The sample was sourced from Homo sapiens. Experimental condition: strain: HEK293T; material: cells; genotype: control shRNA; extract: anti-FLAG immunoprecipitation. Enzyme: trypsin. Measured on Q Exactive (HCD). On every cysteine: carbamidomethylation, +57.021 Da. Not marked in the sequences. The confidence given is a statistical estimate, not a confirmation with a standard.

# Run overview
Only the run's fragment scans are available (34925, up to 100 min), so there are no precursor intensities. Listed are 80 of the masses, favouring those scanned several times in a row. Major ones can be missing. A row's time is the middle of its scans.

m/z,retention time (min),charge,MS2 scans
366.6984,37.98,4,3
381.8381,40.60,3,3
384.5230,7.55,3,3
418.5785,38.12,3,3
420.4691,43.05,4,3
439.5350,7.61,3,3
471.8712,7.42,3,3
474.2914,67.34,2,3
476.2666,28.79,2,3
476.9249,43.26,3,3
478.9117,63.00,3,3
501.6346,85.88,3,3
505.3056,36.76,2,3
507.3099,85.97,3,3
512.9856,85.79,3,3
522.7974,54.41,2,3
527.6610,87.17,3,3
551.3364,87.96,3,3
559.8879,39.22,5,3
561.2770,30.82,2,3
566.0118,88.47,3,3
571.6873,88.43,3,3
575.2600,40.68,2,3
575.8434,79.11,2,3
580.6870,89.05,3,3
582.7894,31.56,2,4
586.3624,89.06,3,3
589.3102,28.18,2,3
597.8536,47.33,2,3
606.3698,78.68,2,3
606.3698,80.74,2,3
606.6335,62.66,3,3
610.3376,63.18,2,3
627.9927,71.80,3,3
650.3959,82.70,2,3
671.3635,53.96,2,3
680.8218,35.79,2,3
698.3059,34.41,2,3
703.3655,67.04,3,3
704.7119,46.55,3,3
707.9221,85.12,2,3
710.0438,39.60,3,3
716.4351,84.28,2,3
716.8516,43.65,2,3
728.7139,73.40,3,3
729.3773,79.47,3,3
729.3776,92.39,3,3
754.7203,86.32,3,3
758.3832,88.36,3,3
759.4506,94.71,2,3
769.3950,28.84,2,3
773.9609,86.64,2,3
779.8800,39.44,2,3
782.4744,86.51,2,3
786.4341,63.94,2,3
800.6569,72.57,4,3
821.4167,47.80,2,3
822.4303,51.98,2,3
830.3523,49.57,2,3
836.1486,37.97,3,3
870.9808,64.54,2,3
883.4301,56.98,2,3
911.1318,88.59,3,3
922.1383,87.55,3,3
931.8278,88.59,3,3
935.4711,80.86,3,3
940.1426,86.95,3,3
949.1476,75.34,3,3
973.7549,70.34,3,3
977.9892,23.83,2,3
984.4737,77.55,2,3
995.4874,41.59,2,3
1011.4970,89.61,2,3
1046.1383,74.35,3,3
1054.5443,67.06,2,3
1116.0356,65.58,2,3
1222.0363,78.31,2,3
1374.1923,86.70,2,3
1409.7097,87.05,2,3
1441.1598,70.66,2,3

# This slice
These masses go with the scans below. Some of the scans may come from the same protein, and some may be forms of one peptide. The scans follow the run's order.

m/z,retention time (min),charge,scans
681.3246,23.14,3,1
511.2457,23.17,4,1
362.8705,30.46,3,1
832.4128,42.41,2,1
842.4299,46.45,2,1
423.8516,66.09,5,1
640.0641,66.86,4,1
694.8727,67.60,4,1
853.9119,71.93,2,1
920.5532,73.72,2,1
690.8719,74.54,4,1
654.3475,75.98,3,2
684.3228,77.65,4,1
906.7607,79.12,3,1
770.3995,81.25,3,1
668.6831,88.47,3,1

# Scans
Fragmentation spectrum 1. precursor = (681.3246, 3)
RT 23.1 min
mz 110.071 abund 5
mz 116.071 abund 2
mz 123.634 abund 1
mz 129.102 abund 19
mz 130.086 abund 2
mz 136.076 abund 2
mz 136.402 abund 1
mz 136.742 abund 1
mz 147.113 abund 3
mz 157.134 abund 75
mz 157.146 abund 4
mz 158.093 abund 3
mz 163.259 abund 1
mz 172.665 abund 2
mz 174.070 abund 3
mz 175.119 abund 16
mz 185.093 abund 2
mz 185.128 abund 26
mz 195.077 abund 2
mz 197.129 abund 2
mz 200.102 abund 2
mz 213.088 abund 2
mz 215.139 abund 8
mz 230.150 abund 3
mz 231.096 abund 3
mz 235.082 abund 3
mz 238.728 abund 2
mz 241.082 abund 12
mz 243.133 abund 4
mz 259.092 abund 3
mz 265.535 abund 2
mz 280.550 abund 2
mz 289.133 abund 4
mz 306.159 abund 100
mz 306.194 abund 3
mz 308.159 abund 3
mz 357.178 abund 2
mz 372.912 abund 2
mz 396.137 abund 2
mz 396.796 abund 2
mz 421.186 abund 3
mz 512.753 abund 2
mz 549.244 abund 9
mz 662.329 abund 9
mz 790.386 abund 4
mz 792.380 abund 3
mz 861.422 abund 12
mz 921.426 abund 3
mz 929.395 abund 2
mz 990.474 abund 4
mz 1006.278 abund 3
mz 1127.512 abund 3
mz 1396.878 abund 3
Interpretation: ALEEETKNHEAQIQDMR - 99%
Protein: Myosin-10 (MYH10, P35580)
Labelled peaks: y2+ = 306.16, a2+ = 157.13, b2+ = 185.13, y1+ = 175.12, y7+ = 861.42, int(EE-H2O) = 241.08, y5+ = 662.33, y4+ = 549.24, int(LE-CO) = 215.14, imm(H) = 110.07, int(LE) = 243.13, y8+ = 990.47, y6+ = 790.39, y2-NH3+ = 289.13, int(TK) = 230.15, y3+ = 421.19, int(EE) = 259.09, int(ET) = 231.10, y1-NH3+ = 158.09, int(AQ) = 200.10, int(IQD) = 357.18, int(ET-H2O) = 213.09

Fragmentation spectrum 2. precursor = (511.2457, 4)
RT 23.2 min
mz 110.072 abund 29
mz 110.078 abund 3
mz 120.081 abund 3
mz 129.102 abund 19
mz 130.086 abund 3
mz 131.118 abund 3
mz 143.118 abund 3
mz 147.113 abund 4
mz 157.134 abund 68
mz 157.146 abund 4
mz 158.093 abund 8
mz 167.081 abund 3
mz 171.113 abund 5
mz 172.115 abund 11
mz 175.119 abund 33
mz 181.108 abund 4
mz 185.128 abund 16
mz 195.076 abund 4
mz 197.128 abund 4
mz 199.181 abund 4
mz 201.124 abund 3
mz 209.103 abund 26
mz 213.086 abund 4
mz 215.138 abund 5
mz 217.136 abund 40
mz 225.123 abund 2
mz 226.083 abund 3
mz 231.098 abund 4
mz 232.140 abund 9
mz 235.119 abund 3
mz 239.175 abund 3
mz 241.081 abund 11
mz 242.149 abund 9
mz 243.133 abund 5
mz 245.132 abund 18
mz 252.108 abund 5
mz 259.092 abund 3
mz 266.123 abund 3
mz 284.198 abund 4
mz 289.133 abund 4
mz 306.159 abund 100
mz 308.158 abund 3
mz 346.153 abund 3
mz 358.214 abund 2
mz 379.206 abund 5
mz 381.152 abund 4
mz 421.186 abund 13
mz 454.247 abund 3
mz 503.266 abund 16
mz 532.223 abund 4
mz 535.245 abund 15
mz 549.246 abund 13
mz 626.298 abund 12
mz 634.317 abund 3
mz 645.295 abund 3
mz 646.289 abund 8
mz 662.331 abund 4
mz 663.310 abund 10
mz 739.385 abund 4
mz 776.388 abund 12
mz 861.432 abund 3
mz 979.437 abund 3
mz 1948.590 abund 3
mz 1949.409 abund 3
The same neutral mass as scan 1, in a different charge state and at about the same time. The peaks in common include that scan's b2+, y1+, y2+, y3+, y4+, y5+ and y7+.
Interpretation: ALEEETKNHEAQIQDMR - 90%
Protein: Myosin-10 (MYH10, P35580)
Labelled peaks: y2+ = 306.16, a2+ = 157.13, y1+ = 175.12, imm(H) = 110.07, b2+ = 185.13, y4+ = 549.25, y3+ = 421.19, int(EE-H2O) = 241.08, int(QI) = 242.15, y1-NH3+ = 158.09, int(NH) = 252.11, int(LE) = 243.13, int(LE-CO) = 215.14, y2-NH3+ = 289.13, int(ET-H2O) = 213.09, y5+ = 662.33, y4-NH3+ = 532.22, int(ET) = 231.10, int(NHE) = 381.15, y4-H2O++ = 266.12, y7+ = 861.43, int(EE) = 259.09, int(LE-H2O) = 225.12

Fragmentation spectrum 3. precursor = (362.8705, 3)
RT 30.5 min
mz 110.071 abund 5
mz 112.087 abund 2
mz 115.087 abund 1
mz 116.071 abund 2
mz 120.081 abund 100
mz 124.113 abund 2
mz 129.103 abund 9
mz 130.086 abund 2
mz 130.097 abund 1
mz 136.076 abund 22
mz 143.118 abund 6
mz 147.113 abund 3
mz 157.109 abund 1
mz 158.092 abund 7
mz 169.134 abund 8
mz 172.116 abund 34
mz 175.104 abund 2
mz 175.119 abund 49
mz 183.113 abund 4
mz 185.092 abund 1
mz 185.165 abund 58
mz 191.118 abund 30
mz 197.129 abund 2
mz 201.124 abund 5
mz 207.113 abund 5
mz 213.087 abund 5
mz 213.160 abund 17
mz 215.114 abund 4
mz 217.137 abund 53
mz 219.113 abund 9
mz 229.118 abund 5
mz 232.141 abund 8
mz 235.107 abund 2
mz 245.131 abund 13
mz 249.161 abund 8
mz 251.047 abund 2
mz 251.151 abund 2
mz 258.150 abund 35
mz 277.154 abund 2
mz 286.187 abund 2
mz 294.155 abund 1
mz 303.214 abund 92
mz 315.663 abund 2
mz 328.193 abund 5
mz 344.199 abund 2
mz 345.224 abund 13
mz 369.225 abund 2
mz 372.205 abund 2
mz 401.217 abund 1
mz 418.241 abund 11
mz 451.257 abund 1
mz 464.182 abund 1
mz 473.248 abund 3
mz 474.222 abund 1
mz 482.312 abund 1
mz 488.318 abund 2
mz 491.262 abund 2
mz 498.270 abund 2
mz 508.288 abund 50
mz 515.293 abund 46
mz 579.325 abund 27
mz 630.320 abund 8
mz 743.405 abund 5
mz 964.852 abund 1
Interpretation: MLVIDPDKR - 99%
Protein: Mitogen-activated protein kinase 9 (MAPK9, P45984)
Labelled peaks: y2+ = 303.21, int(LV-CO) = 185.17, a2+ = 217.14, y1+ = 175.12, y4+ = 515.29, y4++ = 258.15, int(LV) = 213.16, b2+ = 245.13, y3+ = 418.24, y5+ = 630.32, y1-NH3+ = 158.09, int(ID-CO) = 201.12, int(ID) = 229.12, int(DP) = 213.09, y6+ = 743.41, y6++ = 372.21, y2-NH3+ = 286.19, imm(R-NH3) = 112.09, b3+ = 344.20, y5++ = 315.66, y4-NH3+ = 498.27, y3-NH3+ = 401.22, y1-H2O+ = 157.11, int(DP-CO) = 185.09

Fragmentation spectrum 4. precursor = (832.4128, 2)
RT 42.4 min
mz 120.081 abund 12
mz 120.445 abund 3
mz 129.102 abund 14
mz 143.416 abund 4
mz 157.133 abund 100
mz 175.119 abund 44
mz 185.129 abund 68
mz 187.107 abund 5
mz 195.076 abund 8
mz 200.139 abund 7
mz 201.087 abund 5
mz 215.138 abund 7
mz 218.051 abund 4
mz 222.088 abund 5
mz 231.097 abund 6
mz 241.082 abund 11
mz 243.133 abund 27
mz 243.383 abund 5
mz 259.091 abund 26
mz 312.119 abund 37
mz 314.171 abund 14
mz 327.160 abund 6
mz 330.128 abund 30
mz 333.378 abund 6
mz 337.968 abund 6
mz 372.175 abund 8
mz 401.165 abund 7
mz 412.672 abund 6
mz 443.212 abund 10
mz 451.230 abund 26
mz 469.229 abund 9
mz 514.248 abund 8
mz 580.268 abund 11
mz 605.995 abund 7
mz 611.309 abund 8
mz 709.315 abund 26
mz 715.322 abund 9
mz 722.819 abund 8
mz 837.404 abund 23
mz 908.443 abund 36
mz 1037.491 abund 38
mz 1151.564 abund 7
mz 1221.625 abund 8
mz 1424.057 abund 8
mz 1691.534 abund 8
Interpretation: ALEEALEAKEEFER - 99%
Protein: Myosin-10 (MYH10, P35580)
Labelled peaks: a2+ = 157.13, b2+ = 185.13, y1+ = 175.12, y8+ = 1037.49, int(EEA-H2O) = 312.12, y7+ = 908.44, int(EEA) = 330.13, int(LE) = 243.13, y5+ = 709.32, y3+ = 451.23, int(EE) = 259.09, y6+ = 837.40, b3+ = 314.17, imm(F) = 120.08, int(EE-H2O) = 241.08, y4+ = 580.27, b4+ = 443.21, y10++ = 611.31, y10+ = 1221.63, int(LEE) = 372.18, b5+ = 514.25, int(AK) = 200.14, int(LE-CO) = 215.14, int(EE-CO) = 231.10, int(EA) = 201.09

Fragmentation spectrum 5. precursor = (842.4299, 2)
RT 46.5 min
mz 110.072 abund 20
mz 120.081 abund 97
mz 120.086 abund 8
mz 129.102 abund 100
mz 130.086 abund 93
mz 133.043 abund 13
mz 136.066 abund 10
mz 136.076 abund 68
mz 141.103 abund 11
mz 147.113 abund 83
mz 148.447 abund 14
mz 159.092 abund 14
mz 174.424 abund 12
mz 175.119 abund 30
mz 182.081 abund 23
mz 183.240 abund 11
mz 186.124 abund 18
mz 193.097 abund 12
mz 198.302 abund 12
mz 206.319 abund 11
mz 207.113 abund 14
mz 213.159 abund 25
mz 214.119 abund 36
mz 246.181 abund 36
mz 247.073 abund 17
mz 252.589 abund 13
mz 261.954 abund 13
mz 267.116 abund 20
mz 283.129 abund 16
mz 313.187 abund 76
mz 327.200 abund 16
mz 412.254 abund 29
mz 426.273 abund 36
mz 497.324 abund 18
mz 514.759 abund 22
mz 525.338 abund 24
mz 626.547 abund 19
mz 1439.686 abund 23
Interpretation: unknown

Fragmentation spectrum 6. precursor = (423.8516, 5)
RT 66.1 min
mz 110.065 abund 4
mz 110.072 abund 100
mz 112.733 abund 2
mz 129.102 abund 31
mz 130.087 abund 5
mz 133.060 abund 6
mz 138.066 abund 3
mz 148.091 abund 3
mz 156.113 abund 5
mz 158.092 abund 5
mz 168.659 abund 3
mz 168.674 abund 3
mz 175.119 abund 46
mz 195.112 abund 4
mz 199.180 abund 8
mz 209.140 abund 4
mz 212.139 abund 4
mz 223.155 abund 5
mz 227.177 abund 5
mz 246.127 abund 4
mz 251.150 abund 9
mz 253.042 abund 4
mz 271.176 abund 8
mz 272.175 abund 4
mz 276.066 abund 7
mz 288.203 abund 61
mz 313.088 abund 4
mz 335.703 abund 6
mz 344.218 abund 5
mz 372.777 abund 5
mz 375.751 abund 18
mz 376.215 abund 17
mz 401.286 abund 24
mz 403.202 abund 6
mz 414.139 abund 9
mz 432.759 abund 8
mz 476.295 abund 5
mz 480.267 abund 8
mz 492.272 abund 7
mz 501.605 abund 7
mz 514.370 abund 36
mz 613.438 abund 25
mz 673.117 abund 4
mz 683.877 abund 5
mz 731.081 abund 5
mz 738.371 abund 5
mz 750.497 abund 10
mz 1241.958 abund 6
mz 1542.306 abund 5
Interpretation: M[Oxidation]KKPLHLLDCIHVLLIR - 98%
Protein: Nuclear pore complex protein Nup155 (NUP155, O75694)
Labelled peaks: imm(H) = 110.07, y2+ = 288.20, y1+ = 175.12, y4+ = 514.37, y5+ = 613.44, y3+ = 401.29, y6++ = 375.75, b6++ = 376.22, y6+ = 750.50, b4++ = 251.15, b7++ = 432.76, int(LL-CO) = 199.18, y2-NH3+ = 271.18, b12+++ = 501.61, int(DC) = 276.07, int(LL) = 227.18, int(KPLH) = 476.30, y1-NH3+ = 158.09, b2-CH4SO+ = 212.14

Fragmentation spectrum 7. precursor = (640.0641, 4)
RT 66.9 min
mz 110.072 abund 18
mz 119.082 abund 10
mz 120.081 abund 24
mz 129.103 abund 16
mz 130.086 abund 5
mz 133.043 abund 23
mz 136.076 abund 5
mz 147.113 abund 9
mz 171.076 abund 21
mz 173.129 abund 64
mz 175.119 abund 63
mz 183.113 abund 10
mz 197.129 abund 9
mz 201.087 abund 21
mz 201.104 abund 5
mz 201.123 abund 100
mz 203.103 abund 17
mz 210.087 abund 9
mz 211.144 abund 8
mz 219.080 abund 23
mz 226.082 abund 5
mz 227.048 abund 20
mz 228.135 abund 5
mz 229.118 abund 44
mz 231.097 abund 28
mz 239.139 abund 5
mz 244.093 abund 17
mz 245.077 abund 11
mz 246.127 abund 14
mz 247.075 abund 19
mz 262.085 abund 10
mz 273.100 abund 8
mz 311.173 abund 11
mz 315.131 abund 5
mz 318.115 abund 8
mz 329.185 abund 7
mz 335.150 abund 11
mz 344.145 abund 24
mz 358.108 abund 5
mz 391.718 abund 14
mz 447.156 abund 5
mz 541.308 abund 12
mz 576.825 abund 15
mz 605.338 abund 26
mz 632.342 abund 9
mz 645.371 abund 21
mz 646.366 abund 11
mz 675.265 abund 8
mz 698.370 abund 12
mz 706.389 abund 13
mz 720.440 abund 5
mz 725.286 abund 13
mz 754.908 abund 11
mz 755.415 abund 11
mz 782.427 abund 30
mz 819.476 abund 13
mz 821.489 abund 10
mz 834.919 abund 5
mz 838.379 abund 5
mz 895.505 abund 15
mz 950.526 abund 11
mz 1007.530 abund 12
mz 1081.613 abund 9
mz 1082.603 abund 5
Interpretation: VEDMAELTCLNEASVLHNLKDR - 99%
Protein: Myosin-10 (MYH10, P35580)
Labelled peaks: a2+ = 201.12, y1+ = 175.12, b2+ = 229.12, y6+ = 782.43, b3+ = 344.15, imm(C(cam)) = 133.04, int(DM-CO) = 219.08, y5+ = 645.37, int(AE) = 201.09, int(DM) = 247.08, imm(H) = 110.07, int(NE) = 244.09, y10++ = 576.83, y7+ = 895.51, y6++ = 391.72, y12++ = 698.37, y9++ = 541.31, y13++ isotope = 755.42, int(ED) = 245.08, y13++ = 754.91, int(TC) = 262.09, y9+ = 1081.61, y11-H2O++ = 632.34, b6+ = 675.27, int(NE-H2O) = 226.08, int(LN) = 228.14, y14++ = 834.92, int(EDMA) = 447.16, int(NEA) = 315.13

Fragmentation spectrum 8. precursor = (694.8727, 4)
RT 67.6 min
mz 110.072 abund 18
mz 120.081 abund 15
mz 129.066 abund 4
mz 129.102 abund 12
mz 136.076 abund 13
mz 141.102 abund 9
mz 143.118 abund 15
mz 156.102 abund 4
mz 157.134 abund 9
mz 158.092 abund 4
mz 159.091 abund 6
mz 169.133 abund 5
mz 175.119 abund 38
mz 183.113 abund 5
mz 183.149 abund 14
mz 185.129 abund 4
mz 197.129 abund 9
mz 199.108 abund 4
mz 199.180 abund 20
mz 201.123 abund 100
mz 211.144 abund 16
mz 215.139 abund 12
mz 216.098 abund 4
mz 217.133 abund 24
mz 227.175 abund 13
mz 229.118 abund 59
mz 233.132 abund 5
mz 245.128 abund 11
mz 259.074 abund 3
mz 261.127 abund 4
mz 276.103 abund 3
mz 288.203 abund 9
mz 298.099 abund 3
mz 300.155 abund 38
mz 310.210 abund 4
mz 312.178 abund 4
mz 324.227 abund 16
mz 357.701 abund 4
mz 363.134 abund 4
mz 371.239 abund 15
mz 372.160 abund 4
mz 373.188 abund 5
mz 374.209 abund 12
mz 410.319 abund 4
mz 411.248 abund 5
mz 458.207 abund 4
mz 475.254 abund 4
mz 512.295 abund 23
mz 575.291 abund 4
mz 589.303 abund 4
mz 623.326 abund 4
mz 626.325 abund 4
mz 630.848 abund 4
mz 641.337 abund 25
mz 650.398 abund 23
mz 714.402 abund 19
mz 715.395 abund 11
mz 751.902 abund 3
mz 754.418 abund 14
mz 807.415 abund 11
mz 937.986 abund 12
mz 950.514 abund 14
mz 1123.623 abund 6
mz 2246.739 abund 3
Interpretation: VSQM[Oxidation]LILTPFQGQGHGAQLLETVHR - 90%
Protein: Histone acetyltransferase type B catalytic subunit (HAT1, O14929)
Labelled peaks: y1+ = 175.12, y5+ = 641.34, y4+ = 512.30, imm(H) = 110.07, imm(F) = 120.08, y6+ = 754.42, y17++ = 937.99, int(M[Oxidation]LI) = 374.21, y15-NH3++ = 807.42, y10+ = 1123.62, int(PFQ) = 373.19, y3+ = 411.25, y2+ = 312.18, y5-H2O+ = 623.33, int(SQM[Oxidation]) = 363.13, y11++ = 630.85, b5+ = 575.29, y1-NH3+ = 158.09, y14++ = 751.90

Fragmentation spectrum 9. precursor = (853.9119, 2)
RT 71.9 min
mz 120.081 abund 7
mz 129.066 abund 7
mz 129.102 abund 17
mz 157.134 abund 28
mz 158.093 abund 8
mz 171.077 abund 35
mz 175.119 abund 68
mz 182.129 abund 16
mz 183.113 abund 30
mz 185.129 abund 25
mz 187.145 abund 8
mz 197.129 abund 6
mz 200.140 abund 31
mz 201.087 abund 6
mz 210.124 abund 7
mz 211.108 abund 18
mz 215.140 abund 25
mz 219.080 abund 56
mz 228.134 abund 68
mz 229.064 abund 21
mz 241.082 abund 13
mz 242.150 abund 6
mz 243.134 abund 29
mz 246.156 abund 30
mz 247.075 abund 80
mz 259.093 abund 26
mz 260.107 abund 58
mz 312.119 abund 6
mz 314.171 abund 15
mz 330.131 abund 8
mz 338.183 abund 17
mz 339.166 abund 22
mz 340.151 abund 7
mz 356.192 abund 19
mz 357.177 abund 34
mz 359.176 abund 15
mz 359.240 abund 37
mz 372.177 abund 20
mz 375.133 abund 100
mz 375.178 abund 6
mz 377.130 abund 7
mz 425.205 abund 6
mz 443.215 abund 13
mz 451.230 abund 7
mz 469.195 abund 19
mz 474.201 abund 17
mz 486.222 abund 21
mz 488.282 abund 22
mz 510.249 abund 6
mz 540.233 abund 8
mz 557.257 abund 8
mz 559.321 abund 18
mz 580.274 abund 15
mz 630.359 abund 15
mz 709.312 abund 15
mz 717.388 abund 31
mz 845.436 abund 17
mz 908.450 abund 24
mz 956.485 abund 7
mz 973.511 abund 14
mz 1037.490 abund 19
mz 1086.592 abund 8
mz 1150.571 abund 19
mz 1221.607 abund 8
Interpretation: [Carbamyl]-ALEEALEAKEEFER - 45%
Protein: Myosin-10 (MYH10, P35580), if the peptide is right
Labelled peaks: y1+ = 175.12, b2+ = 228.13, b3+ = 357.18, a2+ = 200.14, y7+ = 908.45, b3-H2O+ = 339.17, b4+ = 486.22, int(LEE) = 372.18, y9+ = 1150.57, y8+ = 1037.49, y5+ = 709.31, y4+ = 580.27, int(EAL) = 314.17, int(LEEA) = 443.22, b5+ = 557.26, y10+ = 1221.61, y1-NH3+ = 158.09, int(EEA) = 330.13, b2-H2O+ = 210.12, y3+ = 451.23, imm(F) = 120.08, y8-H2O++ = 510.25, int(EEA-H2O) = 312.12

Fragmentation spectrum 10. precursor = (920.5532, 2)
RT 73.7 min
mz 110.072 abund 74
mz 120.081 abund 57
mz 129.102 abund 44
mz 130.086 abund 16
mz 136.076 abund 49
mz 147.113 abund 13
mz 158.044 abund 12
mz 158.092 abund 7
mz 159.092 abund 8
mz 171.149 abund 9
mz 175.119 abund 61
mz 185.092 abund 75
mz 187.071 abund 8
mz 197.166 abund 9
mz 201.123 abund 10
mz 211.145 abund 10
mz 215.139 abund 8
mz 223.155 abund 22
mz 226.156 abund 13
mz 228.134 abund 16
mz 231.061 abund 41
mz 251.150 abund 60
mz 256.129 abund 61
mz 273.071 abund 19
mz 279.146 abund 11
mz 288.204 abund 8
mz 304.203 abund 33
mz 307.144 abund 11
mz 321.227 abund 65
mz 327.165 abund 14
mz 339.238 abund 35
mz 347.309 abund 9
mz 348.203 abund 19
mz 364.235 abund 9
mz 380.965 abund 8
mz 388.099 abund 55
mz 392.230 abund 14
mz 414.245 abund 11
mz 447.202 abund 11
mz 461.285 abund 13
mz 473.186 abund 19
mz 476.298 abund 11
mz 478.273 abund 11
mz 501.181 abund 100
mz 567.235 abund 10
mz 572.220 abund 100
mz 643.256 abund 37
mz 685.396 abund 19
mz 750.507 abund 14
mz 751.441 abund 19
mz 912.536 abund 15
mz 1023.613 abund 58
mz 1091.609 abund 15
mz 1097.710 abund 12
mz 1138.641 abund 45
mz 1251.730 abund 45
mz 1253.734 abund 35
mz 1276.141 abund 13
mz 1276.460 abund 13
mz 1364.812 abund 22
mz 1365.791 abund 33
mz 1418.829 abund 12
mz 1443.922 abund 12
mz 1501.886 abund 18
Against scan 6, this peptide measures about 275.13 Da lighter. The peaks in common include scan 6's y1+, y2+ and y6+.
Interpretation: KPLHLLDCIHVLLIR - 99%
Protein: Nuclear pore complex protein Nup155 (NUP155, O75694)
Labelled peaks: imm(H) = 110.07, b3-H2O+ = 321.23, y1+ = 175.12, y8+ = 1023.61, y9+ = 1138.64, y10+ = 1251.73, b3+ = 339.24, y11+ = 1364.81, y12++ = 751.44, int(PLH) = 348.20, y12+ = 1501.89, y6+ = 750.51, b2+ = 226.16, int(PLHL) = 461.29, b4+ = 476.30, int(LHL) = 364.24, y2+ = 288.20, y1-NH3+ = 158.09

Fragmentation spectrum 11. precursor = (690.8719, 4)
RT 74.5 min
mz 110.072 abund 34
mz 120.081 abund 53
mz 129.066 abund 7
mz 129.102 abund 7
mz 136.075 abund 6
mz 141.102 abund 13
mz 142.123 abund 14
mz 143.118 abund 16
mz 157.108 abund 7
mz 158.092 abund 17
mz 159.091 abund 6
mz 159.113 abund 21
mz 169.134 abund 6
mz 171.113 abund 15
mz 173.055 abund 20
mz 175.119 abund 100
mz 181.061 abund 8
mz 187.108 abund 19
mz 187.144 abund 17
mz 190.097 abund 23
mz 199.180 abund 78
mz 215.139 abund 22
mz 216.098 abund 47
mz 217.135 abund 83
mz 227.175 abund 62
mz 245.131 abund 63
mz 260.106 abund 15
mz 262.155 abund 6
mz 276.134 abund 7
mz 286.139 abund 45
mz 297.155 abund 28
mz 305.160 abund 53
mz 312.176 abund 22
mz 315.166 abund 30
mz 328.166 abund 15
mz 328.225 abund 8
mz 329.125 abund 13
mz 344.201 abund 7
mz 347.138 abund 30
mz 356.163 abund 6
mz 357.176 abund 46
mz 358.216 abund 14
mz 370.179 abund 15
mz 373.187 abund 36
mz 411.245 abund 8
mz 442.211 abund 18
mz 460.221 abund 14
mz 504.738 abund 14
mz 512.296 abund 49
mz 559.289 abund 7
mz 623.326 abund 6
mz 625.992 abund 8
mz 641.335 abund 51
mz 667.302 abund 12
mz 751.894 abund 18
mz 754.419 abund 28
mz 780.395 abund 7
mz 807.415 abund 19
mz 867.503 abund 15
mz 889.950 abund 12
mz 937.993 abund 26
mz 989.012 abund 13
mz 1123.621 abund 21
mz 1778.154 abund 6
Compared with scan 8, this peptide measures about 16.00 Da lighter. Recurring here: scan 8's y1+, y2+, y3+, y4+, y5+, y6+, y10+ and y14++. Shifted by that mass: scan 8's b5+ to 559.29.
Interpretation: VSQMLILTPFQGQGHGAQLLETVHR - 99%
Protein: Histone acetyltransferase type B catalytic subunit (HAT1, O14929)
Labelled peaks: y1+ = 175.12, imm(F) = 120.08, y5+ = 641.34, y4+ = 512.30, int(QML) = 373.19, imm(H) = 110.07, int(SQM) = 347.14, b3+ = 315.17, b3-H2O+ = 297.16, y6+ = 754.42, y2+ = 312.18, a2+ = 159.11, y10+ = 1123.62, b2+ = 187.11, y15-NH3++ = 807.42, y14++ = 751.89, y1-NH3+ = 158.09, y7+ = 867.50, int(MLI) = 358.22, int(SQML) = 460.22, int(SQM-H2O) = 329.13, y3+ = 411.25, int(ILT) = 328.23, b5+ = 559.29, y1-H2O+ = 157.11, y5-H2O+ = 623.33

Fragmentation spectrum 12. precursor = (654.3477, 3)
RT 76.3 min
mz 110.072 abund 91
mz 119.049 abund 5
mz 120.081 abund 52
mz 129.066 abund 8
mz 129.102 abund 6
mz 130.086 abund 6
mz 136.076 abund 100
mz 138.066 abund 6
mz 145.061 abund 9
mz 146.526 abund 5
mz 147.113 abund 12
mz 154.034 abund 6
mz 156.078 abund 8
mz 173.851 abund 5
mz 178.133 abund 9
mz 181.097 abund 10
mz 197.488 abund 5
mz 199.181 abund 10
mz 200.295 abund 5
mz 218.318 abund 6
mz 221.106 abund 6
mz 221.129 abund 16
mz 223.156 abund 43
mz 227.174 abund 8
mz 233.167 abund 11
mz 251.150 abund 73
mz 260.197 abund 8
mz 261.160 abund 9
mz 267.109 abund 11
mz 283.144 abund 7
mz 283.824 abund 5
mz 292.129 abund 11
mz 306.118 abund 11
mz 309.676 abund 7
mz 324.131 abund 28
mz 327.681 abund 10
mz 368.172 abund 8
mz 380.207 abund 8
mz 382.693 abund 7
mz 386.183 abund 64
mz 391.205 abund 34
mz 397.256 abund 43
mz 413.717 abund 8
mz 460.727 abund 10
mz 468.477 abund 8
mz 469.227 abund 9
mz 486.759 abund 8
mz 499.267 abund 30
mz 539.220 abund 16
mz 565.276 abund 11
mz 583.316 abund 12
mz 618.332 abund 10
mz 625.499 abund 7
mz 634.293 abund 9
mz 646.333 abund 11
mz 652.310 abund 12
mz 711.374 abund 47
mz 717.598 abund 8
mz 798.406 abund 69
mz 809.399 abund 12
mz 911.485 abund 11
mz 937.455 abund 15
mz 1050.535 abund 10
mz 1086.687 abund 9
Interpretation: TFHIFYQLLSGAGEHLK - 99%
Protein: Myosin-10 (MYH10, P35580)
Labelled peaks: imm(Y) = 136.08, imm(H) = 110.07, int(HI) = 251.15, y8+ = 798.41, b3+ = 386.18, imm(F) = 120.08, y7+ = 711.37, y3+ = 397.26, int(HI-CO) = 223.16, b4+ = 499.27, int(GEH) = 324.13, a2+ = 221.13, b7+ = 937.46, b6+ = 809.40, y1+ = 147.11, y5+ = 583.32, b5+ = 646.33, int(YQ) = 292.13, int(GEH-H2O) = 306.12, y9+ = 911.49, int(IF-CO) = 233.17, int(EH) = 267.11, b7-NH3++ = 460.73, b8+ = 1050.54, y6++ = 327.68, int(LL-CO) = 199.18, int(SG) = 145.06, int(IF) = 261.16, b7++ = 469.23, y2+ = 260.20, b3-H2O+ = 368.17, int(GA) = 129.07, int(LL) = 227.17, y1-H2O+ = 129.10, y1-NH3+ = 130.09

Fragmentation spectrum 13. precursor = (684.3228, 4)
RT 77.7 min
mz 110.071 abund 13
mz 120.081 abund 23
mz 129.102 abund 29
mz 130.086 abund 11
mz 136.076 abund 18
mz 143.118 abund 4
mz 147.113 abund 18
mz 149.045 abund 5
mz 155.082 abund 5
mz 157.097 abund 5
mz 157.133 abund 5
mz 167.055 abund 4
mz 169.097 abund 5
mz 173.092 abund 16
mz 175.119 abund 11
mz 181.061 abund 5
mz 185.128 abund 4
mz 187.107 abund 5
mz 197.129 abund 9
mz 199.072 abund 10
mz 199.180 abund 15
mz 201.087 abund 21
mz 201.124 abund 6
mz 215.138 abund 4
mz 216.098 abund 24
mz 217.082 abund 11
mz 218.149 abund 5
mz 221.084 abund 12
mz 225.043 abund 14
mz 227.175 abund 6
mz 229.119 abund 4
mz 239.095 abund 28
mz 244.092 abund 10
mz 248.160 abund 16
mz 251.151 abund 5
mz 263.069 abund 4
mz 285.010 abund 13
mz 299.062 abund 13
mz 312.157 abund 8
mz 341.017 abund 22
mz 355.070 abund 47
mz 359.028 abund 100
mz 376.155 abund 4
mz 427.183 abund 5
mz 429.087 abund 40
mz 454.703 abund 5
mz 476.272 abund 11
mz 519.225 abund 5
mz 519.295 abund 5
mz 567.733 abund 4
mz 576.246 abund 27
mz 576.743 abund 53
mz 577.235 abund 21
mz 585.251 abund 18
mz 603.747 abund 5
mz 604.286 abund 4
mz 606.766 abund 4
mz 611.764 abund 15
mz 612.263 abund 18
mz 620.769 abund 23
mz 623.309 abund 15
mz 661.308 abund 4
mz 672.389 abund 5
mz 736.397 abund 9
Interpretation: QYSHHSSVQDAVSQLDSELM[Oxidation]DITK - 90%
Protein: Nuclear pore complex protein Nup155 (NUP155, O75694)
Labelled peaks: b10-NH3++ = 576.74, y1-H2O+ = 129.10, b10-H2O++ = 576.25, b11++ = 620.77, y1+ = 147.11, b11-NH3++ = 612.26, b10++ = 585.25, imm(Y) = 136.08, y2+ = 248.16, y5+ = 623.31, b11-H2O++ = 611.76, imm(H) = 110.07, y1-NH3+ = 130.09, y4+ = 476.27, y6+ = 736.40, y5++ = 312.16, y6-CH4SO+ = 672.39, b8-H2O++ = 454.70, b9-NH3++ = 519.23, int(LM[Oxidation]D) = 376.16

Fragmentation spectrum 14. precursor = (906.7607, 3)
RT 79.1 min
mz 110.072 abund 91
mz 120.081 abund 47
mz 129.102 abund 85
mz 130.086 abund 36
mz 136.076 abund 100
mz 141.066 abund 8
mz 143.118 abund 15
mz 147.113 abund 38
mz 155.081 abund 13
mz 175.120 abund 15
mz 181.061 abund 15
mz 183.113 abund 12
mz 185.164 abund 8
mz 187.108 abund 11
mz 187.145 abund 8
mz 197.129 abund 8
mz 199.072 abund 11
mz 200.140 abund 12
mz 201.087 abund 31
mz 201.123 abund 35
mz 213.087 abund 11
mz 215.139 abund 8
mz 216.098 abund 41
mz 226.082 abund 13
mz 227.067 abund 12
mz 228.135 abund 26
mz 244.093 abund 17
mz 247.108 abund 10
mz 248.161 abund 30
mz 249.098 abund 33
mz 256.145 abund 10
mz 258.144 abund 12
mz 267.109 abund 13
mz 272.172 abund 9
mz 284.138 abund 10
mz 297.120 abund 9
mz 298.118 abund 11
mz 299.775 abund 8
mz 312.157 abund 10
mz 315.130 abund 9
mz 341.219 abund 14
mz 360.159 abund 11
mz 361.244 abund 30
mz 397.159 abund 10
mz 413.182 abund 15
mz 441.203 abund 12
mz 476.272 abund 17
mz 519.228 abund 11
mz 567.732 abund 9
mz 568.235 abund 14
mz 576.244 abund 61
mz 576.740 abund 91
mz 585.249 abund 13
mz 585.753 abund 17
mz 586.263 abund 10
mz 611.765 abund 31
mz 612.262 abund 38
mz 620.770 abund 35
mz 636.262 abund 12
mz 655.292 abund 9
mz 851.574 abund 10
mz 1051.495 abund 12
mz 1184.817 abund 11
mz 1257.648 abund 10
Relative to scan 13, this peptide measures about 16.00 Da lighter. Recurring here: that scan's b10++, b11++, y1+, y2+ and y4+.
Interpretation: QYSHHSSVQDAVSQLDSELMDITK - 90%
Protein: Nuclear pore complex protein Nup155 (NUP155, O75694)
Labelled peaks: imm(Y) = 136.08, b10-NH3++ = 576.74, imm(H) = 110.07, y1-H2O+ = 129.10, b10-H2O++ = 576.24, int(SQ) = 216.10, y1+ = 147.11, b11-NH3++ = 612.26, y1-NH3+ = 130.09, b11++ = 620.77, b11-H2O++ = 611.77, y3+ = 361.24, y2+ = 248.16, int(VQ) = 228.14, b10++ isotope = 585.75, int(QD) = 244.09, y4+ = 476.27, b10++ = 585.25, int(AVS) = 258.14, b5-NH3+ = 636.26, y9+ = 1051.50, int(VQ-CO) = 200.14, int(LMD) = 360.16, b9-NH3++ = 519.23, int(SV) = 187.11, int(QDA) = 315.13, int(IT) = 215.14, int(IT-H2O) = 197.13, int(IT-CO) = 187.15

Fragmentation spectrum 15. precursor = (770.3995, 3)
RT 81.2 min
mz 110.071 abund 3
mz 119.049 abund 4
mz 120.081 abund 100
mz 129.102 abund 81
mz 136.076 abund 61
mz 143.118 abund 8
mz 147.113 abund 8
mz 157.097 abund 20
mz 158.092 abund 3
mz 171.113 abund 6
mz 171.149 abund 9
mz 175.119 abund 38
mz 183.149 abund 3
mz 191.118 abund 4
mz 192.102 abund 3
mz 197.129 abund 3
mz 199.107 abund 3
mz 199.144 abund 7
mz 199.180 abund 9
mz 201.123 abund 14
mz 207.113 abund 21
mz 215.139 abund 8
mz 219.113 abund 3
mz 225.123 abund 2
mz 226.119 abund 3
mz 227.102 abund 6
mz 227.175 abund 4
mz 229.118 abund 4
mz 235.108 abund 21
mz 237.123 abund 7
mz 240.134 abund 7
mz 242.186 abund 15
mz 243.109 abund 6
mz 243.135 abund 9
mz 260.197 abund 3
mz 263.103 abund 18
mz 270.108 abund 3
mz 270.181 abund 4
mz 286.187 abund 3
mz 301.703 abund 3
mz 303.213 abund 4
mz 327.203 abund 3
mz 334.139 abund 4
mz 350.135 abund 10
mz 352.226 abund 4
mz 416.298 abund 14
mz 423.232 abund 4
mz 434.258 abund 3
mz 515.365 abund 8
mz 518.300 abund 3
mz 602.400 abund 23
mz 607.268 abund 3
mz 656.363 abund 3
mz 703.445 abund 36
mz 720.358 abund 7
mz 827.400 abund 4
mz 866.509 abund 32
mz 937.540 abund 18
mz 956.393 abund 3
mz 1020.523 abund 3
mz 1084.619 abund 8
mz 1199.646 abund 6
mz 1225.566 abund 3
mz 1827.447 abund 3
Interpretation: none found

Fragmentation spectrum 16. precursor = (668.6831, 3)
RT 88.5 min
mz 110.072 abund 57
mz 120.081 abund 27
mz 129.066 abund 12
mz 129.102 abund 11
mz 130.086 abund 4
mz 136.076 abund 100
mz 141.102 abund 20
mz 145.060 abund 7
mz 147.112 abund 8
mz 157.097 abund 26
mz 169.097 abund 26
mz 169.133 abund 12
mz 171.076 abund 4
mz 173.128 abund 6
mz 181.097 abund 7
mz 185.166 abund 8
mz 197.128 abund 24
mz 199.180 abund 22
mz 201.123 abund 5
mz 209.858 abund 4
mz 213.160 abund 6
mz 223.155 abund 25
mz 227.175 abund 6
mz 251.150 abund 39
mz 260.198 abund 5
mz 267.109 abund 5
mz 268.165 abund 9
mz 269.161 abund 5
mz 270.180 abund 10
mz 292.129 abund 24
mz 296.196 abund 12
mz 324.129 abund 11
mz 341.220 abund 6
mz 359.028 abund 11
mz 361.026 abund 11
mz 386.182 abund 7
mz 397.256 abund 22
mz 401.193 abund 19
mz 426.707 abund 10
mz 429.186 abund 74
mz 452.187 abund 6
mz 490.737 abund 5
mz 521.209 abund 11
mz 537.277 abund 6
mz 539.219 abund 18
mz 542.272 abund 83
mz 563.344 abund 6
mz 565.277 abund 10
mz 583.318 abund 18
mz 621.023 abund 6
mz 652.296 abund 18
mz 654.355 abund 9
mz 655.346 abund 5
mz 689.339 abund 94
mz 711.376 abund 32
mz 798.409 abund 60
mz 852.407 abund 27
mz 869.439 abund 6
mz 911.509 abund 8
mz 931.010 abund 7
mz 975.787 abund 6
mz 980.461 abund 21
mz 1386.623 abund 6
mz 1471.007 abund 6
Relative to scan 12, the neutral mass is about 43.01 Da heavier. The peaks in common include scan 12's y1+, y2+, y3+, y5+, y7+ and y8+. Moved by the same mass: that scan's b3+ to 429.19, b4+ to 542.27, b5+ to 689.34, b6+ to 852.41, b7+ to 980.46.
Interpretation: [Carbamyl]-TFHIFYQLLSGAGEHLK - 90%
Protein: Myosin-10 (MYH10, P35580)
Labelled peaks: imm(Y) = 136.08, b5+ = 689.34, b4+ = 542.27, b3+ = 429.19, y8+ = 798.41, imm(H) = 110.07, int(HI) = 251.15, y7+ = 711.38, b6+ = 852.41, imm(F) = 120.08, int(HI-CO) = 223.16, b2+ = 292.13, int(LL-CO) = 199.18, y3+ = 397.26, b7+ = 980.46, a3+ = 401.19, y5+ = 583.32, int(GA) = 129.07, int(GEH) = 324.13, y1-H2O+ = 129.10, b6++ = 426.71, y6+ = 654.36, y1+ = 147.11, b1+ = 145.06, int(LS-CO) = 173.13, int(LL) = 227.18, b7++ = 490.74, int(EH) = 267.11, int(LS) = 201.12, y2+ = 260.20, y1-NH3+ = 130.09

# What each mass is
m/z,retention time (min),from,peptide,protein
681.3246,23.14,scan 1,ALEEETKNHEAQIQDMR,MYH10
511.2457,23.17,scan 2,ALEEETKNHEAQIQDMR,MYH10
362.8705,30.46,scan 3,MLVIDPDKR,MAPK9
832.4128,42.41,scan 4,ALEEALEAKEEFER,MYH10
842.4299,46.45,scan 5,no label,-
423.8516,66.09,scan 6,M[Oxidation]KKPLHLLDCIHVLLIR,NUP155
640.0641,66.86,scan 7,VEDMAELTCLNEASVLHNLKDR,MYH10
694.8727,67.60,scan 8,VSQM[Oxidation]LILTPFQGQGHGAQLLETVHR,HAT1
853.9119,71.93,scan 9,[Carbamyl]-ALEEALEAKEEFER (only a guess),"MYH10, if the peptide is right"
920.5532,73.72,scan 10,KPLHLLDCIHVLLIR,NUP155
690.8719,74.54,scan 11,VSQMLILTPFQGQGHGAQLLETVHR,HAT1
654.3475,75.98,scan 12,TFHIFYQLLSGAGEHLK,MYH10
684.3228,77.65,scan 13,QYSHHSSVQDAVSQLDSELM[Oxidation]DITK,NUP155
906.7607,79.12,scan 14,QYSHHSSVQDAVSQLDSELMDITK,NUP155
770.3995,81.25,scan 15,no label,-
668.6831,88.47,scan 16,[Carbamyl]-TFHIFYQLLSGAGEHLK,MYH10

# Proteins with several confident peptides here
- Scans 1, 2, 4, 7, 12 and 16: 4 peptides of Myosin-10 (MYH10, P35580). These scans cover residues 87-108, 280-296, 1182-1198 and 1491-1504 of its 1976 residues. Scan 9 may belong here too.
- Scans 6, 10, 13 and 14: 3 peptides of Nuclear pore complex protein Nup155 (NUP155, O75694). These scans cover residues 1164-1187 and 1317-1333 of its 1391 residues.